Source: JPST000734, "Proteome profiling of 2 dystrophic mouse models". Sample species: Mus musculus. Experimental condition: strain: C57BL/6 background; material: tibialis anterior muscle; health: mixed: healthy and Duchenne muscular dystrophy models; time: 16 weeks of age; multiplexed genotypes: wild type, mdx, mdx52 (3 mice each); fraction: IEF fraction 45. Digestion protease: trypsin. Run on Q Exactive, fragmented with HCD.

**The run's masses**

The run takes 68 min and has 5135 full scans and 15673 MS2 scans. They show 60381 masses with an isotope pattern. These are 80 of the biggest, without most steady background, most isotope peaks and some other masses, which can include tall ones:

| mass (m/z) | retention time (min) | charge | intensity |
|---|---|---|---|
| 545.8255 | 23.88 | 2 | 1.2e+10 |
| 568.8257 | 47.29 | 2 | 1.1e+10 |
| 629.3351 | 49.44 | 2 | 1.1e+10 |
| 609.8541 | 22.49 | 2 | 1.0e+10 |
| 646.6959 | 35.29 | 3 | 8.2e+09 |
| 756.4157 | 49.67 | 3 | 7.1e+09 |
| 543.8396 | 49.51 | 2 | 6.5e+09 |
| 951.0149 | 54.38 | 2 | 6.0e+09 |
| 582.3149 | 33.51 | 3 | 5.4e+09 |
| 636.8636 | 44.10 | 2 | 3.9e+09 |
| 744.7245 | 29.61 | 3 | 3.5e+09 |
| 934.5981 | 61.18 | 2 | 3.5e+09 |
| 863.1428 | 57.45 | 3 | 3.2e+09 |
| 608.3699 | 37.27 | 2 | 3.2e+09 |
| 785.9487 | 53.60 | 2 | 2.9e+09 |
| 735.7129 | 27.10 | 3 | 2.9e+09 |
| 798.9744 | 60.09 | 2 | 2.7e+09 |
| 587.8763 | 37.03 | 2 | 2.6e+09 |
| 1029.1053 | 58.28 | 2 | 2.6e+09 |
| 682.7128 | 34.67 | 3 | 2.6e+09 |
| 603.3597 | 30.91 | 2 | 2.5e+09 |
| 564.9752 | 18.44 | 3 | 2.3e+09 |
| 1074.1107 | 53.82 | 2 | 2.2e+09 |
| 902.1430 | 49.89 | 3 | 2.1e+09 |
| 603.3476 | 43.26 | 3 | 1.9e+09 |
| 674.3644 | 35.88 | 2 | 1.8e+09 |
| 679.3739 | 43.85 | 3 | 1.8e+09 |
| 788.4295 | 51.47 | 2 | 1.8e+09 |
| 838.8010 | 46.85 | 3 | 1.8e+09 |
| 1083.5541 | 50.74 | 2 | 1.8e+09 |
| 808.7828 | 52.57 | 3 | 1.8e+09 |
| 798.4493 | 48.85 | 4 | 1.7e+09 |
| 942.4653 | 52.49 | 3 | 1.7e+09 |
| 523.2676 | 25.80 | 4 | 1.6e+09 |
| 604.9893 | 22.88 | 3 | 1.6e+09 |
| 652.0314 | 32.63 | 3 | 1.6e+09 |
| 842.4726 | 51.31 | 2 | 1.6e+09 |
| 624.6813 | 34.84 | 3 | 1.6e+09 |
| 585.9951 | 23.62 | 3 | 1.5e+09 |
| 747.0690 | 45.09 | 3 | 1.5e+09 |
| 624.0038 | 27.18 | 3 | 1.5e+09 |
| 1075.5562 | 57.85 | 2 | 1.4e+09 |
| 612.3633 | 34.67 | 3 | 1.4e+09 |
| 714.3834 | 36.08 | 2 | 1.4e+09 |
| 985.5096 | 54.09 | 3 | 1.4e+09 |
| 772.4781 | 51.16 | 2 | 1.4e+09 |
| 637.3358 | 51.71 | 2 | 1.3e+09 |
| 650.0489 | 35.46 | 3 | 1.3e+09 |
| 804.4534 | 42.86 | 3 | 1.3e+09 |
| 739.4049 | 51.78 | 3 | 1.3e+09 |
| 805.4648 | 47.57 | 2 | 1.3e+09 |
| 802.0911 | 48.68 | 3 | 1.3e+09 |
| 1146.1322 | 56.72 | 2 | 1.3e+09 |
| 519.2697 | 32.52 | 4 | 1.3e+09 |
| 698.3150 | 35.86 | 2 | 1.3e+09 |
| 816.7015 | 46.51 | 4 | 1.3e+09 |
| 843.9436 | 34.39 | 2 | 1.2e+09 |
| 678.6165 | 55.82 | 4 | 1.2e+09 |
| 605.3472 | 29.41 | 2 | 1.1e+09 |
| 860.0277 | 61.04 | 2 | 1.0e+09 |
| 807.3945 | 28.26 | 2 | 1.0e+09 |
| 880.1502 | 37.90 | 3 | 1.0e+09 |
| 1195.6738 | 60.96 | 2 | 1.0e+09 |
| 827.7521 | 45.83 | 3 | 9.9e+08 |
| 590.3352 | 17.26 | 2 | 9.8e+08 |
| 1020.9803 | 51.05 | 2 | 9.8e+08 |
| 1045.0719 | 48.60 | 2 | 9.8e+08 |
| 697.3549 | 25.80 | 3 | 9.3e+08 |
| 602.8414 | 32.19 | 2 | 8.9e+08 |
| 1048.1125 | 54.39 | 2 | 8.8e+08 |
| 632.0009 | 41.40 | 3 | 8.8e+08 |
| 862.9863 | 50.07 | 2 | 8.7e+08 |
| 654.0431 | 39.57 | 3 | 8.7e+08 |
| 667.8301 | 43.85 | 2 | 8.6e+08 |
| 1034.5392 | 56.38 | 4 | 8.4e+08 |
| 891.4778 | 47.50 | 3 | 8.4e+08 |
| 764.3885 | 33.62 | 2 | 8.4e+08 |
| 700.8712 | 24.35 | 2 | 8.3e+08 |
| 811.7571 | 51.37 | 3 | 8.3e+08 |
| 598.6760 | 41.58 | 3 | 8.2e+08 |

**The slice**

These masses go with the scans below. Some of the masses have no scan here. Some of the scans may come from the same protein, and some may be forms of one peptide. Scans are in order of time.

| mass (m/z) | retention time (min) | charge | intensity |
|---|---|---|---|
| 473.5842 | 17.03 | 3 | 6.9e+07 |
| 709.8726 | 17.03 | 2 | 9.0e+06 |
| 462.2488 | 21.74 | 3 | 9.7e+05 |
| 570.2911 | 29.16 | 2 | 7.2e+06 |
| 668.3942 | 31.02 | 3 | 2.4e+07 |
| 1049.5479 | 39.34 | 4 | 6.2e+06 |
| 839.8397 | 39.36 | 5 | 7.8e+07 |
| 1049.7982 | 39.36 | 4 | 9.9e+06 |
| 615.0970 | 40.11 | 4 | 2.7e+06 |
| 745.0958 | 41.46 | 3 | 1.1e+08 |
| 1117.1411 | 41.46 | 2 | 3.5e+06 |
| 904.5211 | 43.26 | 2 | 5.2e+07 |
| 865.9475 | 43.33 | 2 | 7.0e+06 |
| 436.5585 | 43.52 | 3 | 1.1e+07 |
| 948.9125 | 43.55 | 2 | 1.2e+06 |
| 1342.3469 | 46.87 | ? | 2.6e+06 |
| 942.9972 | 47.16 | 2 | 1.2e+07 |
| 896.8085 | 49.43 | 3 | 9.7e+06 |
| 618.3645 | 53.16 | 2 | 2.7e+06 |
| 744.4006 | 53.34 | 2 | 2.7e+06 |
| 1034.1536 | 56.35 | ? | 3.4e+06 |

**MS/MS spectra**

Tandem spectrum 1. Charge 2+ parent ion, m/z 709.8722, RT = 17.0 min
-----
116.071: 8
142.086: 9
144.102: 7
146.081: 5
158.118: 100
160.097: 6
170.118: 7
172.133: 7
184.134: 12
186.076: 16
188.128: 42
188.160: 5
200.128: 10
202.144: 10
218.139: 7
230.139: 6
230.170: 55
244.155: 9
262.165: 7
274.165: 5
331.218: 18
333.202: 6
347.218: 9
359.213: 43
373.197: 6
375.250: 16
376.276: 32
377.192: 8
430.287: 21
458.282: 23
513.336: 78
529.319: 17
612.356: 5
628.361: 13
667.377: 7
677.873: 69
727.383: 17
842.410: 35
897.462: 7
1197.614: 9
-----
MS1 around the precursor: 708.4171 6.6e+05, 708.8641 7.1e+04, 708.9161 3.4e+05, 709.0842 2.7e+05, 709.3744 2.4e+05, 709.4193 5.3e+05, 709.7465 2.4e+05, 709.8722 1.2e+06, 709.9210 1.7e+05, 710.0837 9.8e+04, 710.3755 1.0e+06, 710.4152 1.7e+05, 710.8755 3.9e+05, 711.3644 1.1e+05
Putative peptide: [TMT6plex]-EVAM[Oxidation]DDHK[TMT6plex]
Confidence: firm
Assigned peaks:
230.17 tag ion
331.22 a1+
359.21 b1+
376.28 y1+
430.29 a2+
458.28 b2+
513.34 y2+
529.32 b3+
612.36 b4-CH4SO+
628.36 y3+
677.87 precursor-CH4SO++
727.38 b5-CH4SO+
842.41 b6-CH4SO+
897.46 y6-CH4SO+

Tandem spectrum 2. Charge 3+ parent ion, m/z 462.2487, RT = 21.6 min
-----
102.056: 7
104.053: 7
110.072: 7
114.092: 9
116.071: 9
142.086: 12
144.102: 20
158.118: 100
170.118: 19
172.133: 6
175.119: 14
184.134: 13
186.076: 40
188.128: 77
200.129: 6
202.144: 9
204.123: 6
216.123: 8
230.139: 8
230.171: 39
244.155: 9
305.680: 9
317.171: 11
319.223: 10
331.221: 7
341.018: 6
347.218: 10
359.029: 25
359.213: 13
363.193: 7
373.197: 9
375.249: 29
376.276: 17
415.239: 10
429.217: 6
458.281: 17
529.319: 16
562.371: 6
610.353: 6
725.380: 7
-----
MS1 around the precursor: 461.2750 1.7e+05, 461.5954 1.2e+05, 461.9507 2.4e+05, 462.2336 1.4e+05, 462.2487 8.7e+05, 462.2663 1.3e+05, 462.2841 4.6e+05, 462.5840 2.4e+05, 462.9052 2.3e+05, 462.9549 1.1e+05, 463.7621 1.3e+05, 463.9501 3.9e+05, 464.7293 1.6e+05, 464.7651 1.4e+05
Against scan 1, the neutral mass is about 34.01 Da lighter. The peaks in common include scan 1's b1+, b2+, b3+ and y1+.
Putative peptide: [TMT6plex]-EVAMDD[Dehydrated]HK[TMT6plex]
Confidence: good
Assigned peaks:
102.06 imm E
104.05 imm M
110.07 imm H
230.17 tag ion
305.68 y3++
331.22 a1+
359.21 b1+
363.19 y4++
376.28 y1+
458.28 b2+
529.32 b3+
610.35 y3+
725.38 y4+

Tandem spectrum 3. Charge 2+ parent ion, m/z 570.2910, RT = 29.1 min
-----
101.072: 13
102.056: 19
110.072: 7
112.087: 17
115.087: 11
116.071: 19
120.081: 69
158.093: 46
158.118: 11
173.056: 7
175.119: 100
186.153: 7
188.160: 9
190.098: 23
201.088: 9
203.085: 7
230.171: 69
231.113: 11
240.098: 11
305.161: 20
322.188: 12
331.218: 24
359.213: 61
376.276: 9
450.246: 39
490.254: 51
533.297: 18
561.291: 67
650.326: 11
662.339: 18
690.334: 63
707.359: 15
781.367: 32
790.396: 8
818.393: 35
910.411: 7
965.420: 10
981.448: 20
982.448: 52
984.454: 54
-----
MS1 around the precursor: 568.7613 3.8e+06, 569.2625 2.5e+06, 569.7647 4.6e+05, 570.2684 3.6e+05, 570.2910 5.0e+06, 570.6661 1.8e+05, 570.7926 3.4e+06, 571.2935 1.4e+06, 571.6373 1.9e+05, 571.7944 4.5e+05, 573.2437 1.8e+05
Putative peptide: [TMT6plex]-EMAEQFR
Confidence: firm
Assigned peaks:
101.07 imm Q
102.06 imm E
112.09 imm R-NH3
120.08 imm F
158.09 y1-NH3+
175.12 y1+
201.09 AE internal
203.09 MA internal
230.17 tag ion
305.16 y2-NH3+
322.19 y2+
331.22 a1+
359.21 b1+
450.25 y3+
490.25 b2+
533.30 a3+
561.29 b3+
650.33 y5+
662.34 a4+
690.33 b4+
781.37 y6+
790.40 a5+
818.39 b5+

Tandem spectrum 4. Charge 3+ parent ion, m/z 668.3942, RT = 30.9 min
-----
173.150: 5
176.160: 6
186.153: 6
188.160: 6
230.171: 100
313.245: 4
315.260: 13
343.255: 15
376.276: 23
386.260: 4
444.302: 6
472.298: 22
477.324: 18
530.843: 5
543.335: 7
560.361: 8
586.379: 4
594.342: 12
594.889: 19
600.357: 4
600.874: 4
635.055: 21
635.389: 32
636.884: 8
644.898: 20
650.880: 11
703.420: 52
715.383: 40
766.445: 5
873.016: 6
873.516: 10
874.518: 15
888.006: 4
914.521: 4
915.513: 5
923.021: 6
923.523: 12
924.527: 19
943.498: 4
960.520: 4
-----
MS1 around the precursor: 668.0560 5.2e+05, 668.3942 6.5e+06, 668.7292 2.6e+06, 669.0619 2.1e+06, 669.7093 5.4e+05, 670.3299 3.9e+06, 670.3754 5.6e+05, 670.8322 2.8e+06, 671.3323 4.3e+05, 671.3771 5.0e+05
Putative peptide: [TMT6plex]-LEAGDK[Succinyl]K[TMT6plex]PETK[TMT6plex]
Confidence: good
Assigned peaks:
230.17 tag ion
315.26 a1+
343.26 b1+
376.28 y1+
444.30 a2+
472.30 b2+
477.32 y2+
530.84 y5++
543.34 b3+
586.38 K[Succinyl]K[TMT6plex] internal
600.36 b4+
644.90 y6++
650.88 b7++
703.42 y4+
715.38 b5+
766.45 y9++
943.50 b6+

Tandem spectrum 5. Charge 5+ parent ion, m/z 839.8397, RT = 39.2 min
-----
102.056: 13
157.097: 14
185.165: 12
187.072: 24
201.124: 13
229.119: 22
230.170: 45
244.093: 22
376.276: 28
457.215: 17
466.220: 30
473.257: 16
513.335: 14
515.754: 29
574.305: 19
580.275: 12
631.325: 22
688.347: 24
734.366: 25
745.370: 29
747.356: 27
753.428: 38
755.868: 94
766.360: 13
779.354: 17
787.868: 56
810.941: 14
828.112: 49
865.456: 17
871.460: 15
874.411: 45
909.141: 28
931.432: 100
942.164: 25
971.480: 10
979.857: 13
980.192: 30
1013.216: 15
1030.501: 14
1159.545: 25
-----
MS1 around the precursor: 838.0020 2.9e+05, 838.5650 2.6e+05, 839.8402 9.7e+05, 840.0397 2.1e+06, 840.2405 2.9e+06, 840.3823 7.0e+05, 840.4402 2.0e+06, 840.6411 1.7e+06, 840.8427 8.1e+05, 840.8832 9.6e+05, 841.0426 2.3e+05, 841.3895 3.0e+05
Putative peptide: [TMT6plex]-NETGGGEGVEVLVNEPYEK[TMT6plex]DDGEK[TMT6plex]GQYTHK[TMT6plex]
Confidence: firm
Assigned peaks:
102.06 imm E
157.10 GV internal
187.07 GE internal
201.12 VE-CO internal
229.12 VE internal
230.17 tag ion
244.09 NE internal
376.28 y1+
473.26 b2+
513.34 y2+
574.31 b3+
631.33 b4+
688.35 b5+
745.37 b6+
753.43 y9++
810.94 y10++
828.11 y15+++
874.41 b7+
909.14 y17+++
931.43 b8+
942.16 y18+++
979.86 y19+++
980.19 y19+++ isotope
1030.50 b9+
1159.55 b10+

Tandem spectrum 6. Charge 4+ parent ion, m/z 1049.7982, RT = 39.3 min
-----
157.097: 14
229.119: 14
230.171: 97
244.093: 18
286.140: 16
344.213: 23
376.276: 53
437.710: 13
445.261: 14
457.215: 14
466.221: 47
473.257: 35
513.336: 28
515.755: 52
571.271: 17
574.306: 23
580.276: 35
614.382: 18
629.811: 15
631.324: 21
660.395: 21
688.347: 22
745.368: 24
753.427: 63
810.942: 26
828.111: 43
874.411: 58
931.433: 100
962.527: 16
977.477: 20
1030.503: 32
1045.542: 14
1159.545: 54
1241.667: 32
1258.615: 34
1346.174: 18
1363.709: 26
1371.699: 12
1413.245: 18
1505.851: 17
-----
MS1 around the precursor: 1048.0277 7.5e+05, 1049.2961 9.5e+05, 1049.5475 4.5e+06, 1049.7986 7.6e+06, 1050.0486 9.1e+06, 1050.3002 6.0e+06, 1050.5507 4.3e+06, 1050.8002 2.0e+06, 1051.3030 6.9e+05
Putative peptide: [TMT6plex]-NETGGGEGVEVLVNEPYEK[TMT6plex]DDGEK[TMT6plex]GQYTHK[TMT6plex] as its M+1 isotope
Confidence: good
Other candidates: [TMT6plex]-NETGGGEGVEVLVN[Deamidated]EPYEK[TMT6plex]DDGEK[TMT6plex]GQYTHK[TMT6plex] (speculative)
Assigned peaks (first sequence):
157.10 GV internal
229.12 VE internal
230.17 tag ion
244.09 NE internal
286.14 EGV internal
344.21 b1+
376.28 y1+
445.26 a2+
473.26 b2+
513.34 y2+
574.31 b3+
614.38 y3+
631.32 b4+
660.40 y7++
688.35 b5+
745.37 b6+
753.43 y9++
810.94 y10++
828.11 y15+++
874.41 b7+
931.43 b8+
962.53 y6+
977.48 PYEK[TMT6plex]DD internal
1030.50 b9+
1159.55 b10+
1241.67 y15++
1258.62 b11+
1371.70 b12+
1505.85 y9+

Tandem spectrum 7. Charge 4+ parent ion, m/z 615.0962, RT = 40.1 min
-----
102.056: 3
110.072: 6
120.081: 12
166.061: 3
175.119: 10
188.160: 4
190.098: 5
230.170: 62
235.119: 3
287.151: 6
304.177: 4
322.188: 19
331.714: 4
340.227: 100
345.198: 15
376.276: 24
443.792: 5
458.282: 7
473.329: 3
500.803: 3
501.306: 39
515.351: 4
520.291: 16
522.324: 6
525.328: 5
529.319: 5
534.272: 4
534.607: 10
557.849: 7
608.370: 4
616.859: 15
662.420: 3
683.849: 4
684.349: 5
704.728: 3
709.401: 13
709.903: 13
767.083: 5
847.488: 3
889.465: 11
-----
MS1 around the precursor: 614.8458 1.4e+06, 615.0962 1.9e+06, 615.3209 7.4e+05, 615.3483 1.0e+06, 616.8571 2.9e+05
Putative peptide: [TMT6plex]-DLAK[TMT6plex]DITSDTSGDFRK[TMT6plex] as its M+1 isotope
Confidence: firm
Assigned peaks:
120.08 imm F
230.17 tag ion
304.18 FR internal
331.71 y3-NH3++
340.23 y3++
345.20 b1+
376.28 y1+
443.79 b4++
458.28 b2+
501.31 b5++
515.35 y2-NH3+
520.29 y7++
529.32 b3+
557.85 b6++
608.37 b7++
662.42 y3-NH3+
704.73 y15+++
709.40 b9++
709.90 b9++ isotope
889.47 b13++

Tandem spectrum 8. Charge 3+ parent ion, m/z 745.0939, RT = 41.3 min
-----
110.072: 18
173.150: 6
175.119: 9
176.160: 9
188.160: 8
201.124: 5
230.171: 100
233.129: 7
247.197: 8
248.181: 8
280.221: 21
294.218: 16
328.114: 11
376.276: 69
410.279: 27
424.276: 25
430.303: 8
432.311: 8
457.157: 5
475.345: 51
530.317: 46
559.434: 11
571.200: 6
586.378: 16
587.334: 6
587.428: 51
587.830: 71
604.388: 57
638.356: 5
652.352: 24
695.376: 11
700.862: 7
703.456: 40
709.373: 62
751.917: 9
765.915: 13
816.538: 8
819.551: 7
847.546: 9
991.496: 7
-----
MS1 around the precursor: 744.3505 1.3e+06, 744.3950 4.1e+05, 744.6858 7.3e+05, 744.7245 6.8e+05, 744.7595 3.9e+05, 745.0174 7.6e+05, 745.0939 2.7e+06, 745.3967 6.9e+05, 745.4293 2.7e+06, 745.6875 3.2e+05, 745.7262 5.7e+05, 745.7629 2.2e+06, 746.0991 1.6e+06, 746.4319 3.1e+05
Putative peptide: [TMT6plex]-K[TMT6plex]PYPDDENLVEVK[TMT6plex]
Confidence: firm
Assigned peaks:
230.17 tag ion
294.22 b1++
328.11 PDD internal
376.28 y1+
424.28 b3++
457.16 PDDE internal
475.35 y2+
530.32 b5++
559.43 a1+
571.20 PDDEN internal
586.38 y3-H2O+
587.43 b1+
587.83 b6++
604.39 y3+
652.35 b7++
700.86 b8-NH3++
703.46 y4+
709.37 b8++
765.92 b9++
816.54 y5+
819.55 a3+
847.55 b3+

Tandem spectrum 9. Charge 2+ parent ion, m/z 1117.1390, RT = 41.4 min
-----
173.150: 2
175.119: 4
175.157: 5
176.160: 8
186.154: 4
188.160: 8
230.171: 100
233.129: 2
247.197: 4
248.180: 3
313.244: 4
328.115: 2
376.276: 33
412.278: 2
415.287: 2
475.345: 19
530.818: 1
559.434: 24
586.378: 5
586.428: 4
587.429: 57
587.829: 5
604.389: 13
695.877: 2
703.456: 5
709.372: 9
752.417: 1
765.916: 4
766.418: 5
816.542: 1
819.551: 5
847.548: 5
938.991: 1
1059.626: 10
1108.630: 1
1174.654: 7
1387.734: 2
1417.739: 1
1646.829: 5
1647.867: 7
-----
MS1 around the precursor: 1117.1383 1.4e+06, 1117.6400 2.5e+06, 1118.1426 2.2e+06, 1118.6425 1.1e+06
Same neutral mass as scan 8, at another charge and at about the same time. The peaks in common include scan 8's b6++, b8++, b9++, y1+, y2+, y3+, y4+ and y5+.
Putative peptide: [TMT6plex]-K[TMT6plex]PYPDDENLVEVK[TMT6plex]
Confidence: firm
Assigned peaks:
230.17 tag ion
328.12 PDD internal
376.28 y1+
475.35 y2+
559.43 a1+
586.38 y3-H2O+
587.43 b1+
587.83 b6++
604.39 y3+
703.46 y4+
709.37 b8++
765.92 b9++
766.42 b9++ isotope
816.54 y5+
819.55 a3+
847.55 b3+
1059.63 b5+
1108.63 precursor-NH3++
1174.65 b6+
1417.74 b8+

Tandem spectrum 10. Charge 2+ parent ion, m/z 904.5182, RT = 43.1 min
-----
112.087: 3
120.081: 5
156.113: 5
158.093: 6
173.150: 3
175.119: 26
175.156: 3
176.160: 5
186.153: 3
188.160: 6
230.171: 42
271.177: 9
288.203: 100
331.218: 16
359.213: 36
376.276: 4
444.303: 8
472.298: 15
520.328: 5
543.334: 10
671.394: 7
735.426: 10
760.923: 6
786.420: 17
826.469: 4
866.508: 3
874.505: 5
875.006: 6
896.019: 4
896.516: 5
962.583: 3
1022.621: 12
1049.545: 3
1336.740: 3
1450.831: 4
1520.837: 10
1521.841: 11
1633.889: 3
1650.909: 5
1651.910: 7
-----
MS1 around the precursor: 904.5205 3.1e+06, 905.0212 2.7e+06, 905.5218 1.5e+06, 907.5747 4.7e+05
Putative peptide: no confident match

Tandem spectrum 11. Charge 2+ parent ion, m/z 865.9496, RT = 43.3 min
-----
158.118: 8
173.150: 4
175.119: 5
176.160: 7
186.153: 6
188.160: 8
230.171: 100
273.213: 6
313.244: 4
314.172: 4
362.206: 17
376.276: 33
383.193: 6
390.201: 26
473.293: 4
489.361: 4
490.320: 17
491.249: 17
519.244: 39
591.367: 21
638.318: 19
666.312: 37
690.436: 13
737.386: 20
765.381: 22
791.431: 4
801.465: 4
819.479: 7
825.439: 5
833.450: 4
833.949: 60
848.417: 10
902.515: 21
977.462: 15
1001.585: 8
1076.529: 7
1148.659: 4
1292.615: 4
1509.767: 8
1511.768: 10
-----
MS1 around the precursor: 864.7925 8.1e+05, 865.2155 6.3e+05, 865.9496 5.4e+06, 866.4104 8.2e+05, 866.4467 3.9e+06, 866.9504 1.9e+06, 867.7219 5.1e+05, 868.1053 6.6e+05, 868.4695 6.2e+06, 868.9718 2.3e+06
Putative peptide: [TMT6plex]-C[Carbamidomethyl]EFVM[Oxidation]EVTNK[TMT6plex]
Confidence: firm
Assigned peaks:
230.17 tag ion
362.21 a1+
376.28 y1+
390.20 b1+
473.29 y2-NH3+
490.32 y2+
491.25 a2+
519.24 b2+
591.37 y3+
638.32 a3+
666.31 b3+
690.44 y4+
737.39 a4+
765.38 b4+
801.47 y5-H2O+
819.48 y5+
833.95 precursor-CH4SO++
848.42 b5-CH4SO+
902.52 y6-CH4SO+
977.46 b6-CH4SO+
1001.59 y7-CH4SO+
1076.53 b7-CH4SO+
1148.66 y8-CH4SO+

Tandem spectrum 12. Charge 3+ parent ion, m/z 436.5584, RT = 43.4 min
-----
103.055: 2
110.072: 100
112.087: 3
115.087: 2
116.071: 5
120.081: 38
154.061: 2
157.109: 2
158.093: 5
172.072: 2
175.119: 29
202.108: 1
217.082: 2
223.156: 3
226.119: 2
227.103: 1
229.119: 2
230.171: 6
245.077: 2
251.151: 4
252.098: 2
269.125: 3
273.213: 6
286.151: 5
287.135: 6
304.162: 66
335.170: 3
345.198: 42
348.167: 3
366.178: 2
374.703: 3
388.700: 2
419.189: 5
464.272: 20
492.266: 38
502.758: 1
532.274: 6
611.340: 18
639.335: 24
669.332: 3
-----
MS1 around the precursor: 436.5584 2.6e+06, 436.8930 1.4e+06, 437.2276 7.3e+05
Putative peptide: [TMT6plex]-DFFHLDER
Confidence: firm
Assigned peaks:
110.07 imm H
112.09 imm R-NH3
120.08 imm F
157.11 y1-H2O+
158.09 y1-NH3+
175.12 y1+
217.08 DE-CO internal
223.16 HL-CO internal
229.12 LD internal
230.17 tag ion
245.08 DE internal
251.15 HL internal
286.15 y2-H2O+
287.14 y2-NH3+
304.16 y2+
335.17 y5++
345.20 b1+
366.18 HLD internal
388.70 b4++
419.19 y3+
464.27 a2+
492.27 b2+
502.76 b6++
532.27 y4+
611.34 a3+
639.34 b3+
669.33 y5+

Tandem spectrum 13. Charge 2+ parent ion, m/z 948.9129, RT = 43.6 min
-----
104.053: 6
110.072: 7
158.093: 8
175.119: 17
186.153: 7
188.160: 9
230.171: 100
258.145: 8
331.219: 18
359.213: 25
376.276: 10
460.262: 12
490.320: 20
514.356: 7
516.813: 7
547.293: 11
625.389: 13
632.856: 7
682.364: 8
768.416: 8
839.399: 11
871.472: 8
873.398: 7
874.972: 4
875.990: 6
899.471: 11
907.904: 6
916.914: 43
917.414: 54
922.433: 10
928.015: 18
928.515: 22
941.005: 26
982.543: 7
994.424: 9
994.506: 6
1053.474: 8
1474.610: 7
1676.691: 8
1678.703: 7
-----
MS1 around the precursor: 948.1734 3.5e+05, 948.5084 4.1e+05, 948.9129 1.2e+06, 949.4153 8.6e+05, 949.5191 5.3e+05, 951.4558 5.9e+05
Putative peptide: [TMT6plex]-ETSYEMM[Oxidation]MQC[Carbamidomethyl]VSR
Confidence: speculative
Other candidates: [TMT6plex]-ETSYEM[Oxidation]MMQC[Carbamidomethyl]VSR (speculative); [TMT6plex]-ETSYEMMM[Oxidation]QC[Carbamidomethyl]VSR (speculative)
Assigned peaks (first sequence):
104.05 imm M
158.09 y1-NH3+
175.12 y1+
230.17 tag ion
331.22 a1+
359.21 b1+
460.26 b2+
547.29 b3+
839.40 b5+
916.91 precursor-CH4SO++
917.41 precursor-CH4SO++ isotope
994.42 y8-CH4SO+
1053.47 b7-CH4SO+
1474.61 y12-CH4SO+

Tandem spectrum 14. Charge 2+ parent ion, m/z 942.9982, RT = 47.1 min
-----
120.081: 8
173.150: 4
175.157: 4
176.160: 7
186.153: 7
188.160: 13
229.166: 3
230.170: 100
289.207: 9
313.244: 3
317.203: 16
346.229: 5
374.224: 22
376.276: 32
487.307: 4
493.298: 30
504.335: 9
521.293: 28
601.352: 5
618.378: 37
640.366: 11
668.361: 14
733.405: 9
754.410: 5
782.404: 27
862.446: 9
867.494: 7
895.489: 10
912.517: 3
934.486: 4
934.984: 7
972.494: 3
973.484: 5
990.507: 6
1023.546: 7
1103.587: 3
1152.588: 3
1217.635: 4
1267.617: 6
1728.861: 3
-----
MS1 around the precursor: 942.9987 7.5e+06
Putative peptide: [TMT6plex]-SGFFNLQEDNQK[TMT6plex]
Confidence: firm
Assigned peaks:
120.08 imm F
230.17 tag ion
289.21 a1+
317.20 b1+
346.23 a2+
374.22 b2+
376.28 y1+
487.31 y2-NH3+
493.30 a3+
504.34 y2+
521.29 b3+
601.35 y3-NH3+
618.38 y3+
640.37 a4+
668.36 b4+
733.41 y4+
754.41 a5+
782.40 b5+
862.45 y5+
867.49 a6+
895.49 b6+
934.49 precursor-NH3++
934.98 precursor-NH3++ isotope
972.49 y6-H2O+
973.48 y6-NH3+
990.51 y6+
1023.55 b7+
1103.59 y7+
1152.59 b8+
1217.64 y8+
1267.62 b9+

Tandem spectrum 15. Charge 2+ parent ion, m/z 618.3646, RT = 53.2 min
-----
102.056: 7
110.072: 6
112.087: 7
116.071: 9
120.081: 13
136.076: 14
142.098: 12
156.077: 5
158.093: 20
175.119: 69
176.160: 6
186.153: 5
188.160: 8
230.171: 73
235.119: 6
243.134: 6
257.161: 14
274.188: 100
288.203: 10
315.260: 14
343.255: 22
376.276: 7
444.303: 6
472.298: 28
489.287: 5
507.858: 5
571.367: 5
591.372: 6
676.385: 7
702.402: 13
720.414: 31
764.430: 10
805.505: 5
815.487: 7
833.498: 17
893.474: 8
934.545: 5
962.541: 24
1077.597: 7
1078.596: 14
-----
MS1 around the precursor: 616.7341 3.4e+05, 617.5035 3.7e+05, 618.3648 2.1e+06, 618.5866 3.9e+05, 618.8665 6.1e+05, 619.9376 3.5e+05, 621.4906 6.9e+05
Putative peptide: [TMT6plex]-LEFTLEVR
Confidence: firm
Assigned peaks:
102.06 imm E
112.09 imm R-NH3
120.08 imm F
158.09 y1-NH3+
175.12 y1+
230.17 tag ion
243.13 LE internal
257.16 y2-NH3+
274.19 y2+
315.26 a1+
343.26 b1+
444.30 a2+
472.30 b2+
591.37 a3+
702.40 b4-H2O+
720.41 b4+
764.43 y6+
805.51 a5+
815.49 b5-H2O+
833.50 b5+
893.47 y7+
934.55 a6+
962.54 b6+

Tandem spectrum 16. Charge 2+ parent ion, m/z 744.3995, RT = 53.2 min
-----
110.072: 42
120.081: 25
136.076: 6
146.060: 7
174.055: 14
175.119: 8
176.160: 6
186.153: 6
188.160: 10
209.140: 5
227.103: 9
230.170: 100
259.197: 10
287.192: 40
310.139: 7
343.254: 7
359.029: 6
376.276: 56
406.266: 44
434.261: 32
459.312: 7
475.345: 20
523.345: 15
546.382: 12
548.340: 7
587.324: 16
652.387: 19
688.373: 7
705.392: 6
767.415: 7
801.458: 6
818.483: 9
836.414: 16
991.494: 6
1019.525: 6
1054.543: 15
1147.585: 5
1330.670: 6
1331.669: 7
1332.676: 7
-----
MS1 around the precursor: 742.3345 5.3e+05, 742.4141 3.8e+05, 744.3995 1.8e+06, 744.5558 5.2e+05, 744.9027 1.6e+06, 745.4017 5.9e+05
Putative peptide: [TMT6plex]-GFPW[Trp->Kynurenin]DEFK[TMT6plex]
Confidence: good
Assigned peaks:
120.08 imm F
230.17 tag ion
259.20 a1+
287.19 b1+
376.28 y1+
406.27 a2+
434.26 b2+
523.35 y2+
652.39 y3+
767.42 y4+
836.41 b5+
1054.54 y6+

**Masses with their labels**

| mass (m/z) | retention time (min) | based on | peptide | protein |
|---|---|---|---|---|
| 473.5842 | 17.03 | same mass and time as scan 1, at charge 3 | [TMT6plex]-EVAM[Oxidation]DDHK[TMT6plex] | Atp1a2 |
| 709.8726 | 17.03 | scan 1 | [TMT6plex]-EVAM[Oxidation]DDHK[TMT6plex] | Atp1a2 |
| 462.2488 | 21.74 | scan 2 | [TMT6plex]-EVAMDD[Dehydrated]HK[TMT6plex] | Atp1a2 |
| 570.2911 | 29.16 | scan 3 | [TMT6plex]-EMAEQFR | Faf1 |
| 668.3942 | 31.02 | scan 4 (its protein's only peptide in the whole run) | [TMT6plex]-LEAGDK[Succinyl]K[TMT6plex]PETK[TMT6plex] | Ndufs3 (rests on one peptide) |
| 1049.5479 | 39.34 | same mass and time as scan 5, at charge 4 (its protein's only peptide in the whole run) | [TMT6plex]-NETGGGEGVEVLVNEPYEK[TMT6plex]DDGEK[TMT6plex]GQYTHK[TMT6plex] | Pitpna (rests on one peptide) |
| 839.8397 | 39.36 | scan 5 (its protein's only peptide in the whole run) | [TMT6plex]-NETGGGEGVEVLVNEPYEK[TMT6plex]DDGEK[TMT6plex]GQYTHK[TMT6plex] | Pitpna (rests on one peptide) |
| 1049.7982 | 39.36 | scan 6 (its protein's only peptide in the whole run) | [TMT6plex]-NETGGGEGVEVLVNEPYEK[TMT6plex]DDGEK[TMT6plex]GQYTHK[TMT6plex] as its M+1 isotope | Pitpna (rests on one peptide) |
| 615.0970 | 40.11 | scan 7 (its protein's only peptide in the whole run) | [TMT6plex]-DLAK[TMT6plex]DITSDTSGDFRK[TMT6plex] as its M+1 isotope | Anxa1 (rests on one peptide) |
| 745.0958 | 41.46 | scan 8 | [TMT6plex]-K[TMT6plex]PYPDDENLVEVK[TMT6plex] | Npepps |
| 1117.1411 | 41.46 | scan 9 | [TMT6plex]-K[TMT6plex]PYPDDENLVEVK[TMT6plex] | Npepps |
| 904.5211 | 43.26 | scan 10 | not assigned | - |
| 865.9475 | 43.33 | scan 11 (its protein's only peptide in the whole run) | [TMT6plex]-C[Carbamidomethyl]EFVM[Oxidation]EVTNK[TMT6plex] | Ugp2 (rests on one peptide) |
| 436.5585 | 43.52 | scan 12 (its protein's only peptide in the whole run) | [TMT6plex]-DFFHLDER | Serpinf2 (rests on one peptide) |
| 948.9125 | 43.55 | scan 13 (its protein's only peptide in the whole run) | [TMT6plex]-ETSYEMM[Oxidation]MQC[Carbamidomethyl]VSR (site uncertain) | Mtch1 (rests on one peptide) |
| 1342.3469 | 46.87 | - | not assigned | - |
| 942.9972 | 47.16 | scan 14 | [TMT6plex]-SGFFNLQEDNQK[TMT6plex] | Lama2 |
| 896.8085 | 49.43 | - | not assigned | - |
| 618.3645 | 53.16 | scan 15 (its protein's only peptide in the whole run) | [TMT6plex]-LEFTLEVR | Mrps26 (rests on one peptide) |
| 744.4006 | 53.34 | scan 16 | [TMT6plex]-GFPW[Trp->Kynurenin]DEFK[TMT6plex] | Faf1 |
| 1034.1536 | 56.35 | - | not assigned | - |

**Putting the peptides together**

- Scans 3 and 16: 2 peptides of FAS-associated factor 1 (Faf1, P54731). These scans cover residues 531-537 and 606-613 of its 649 residues.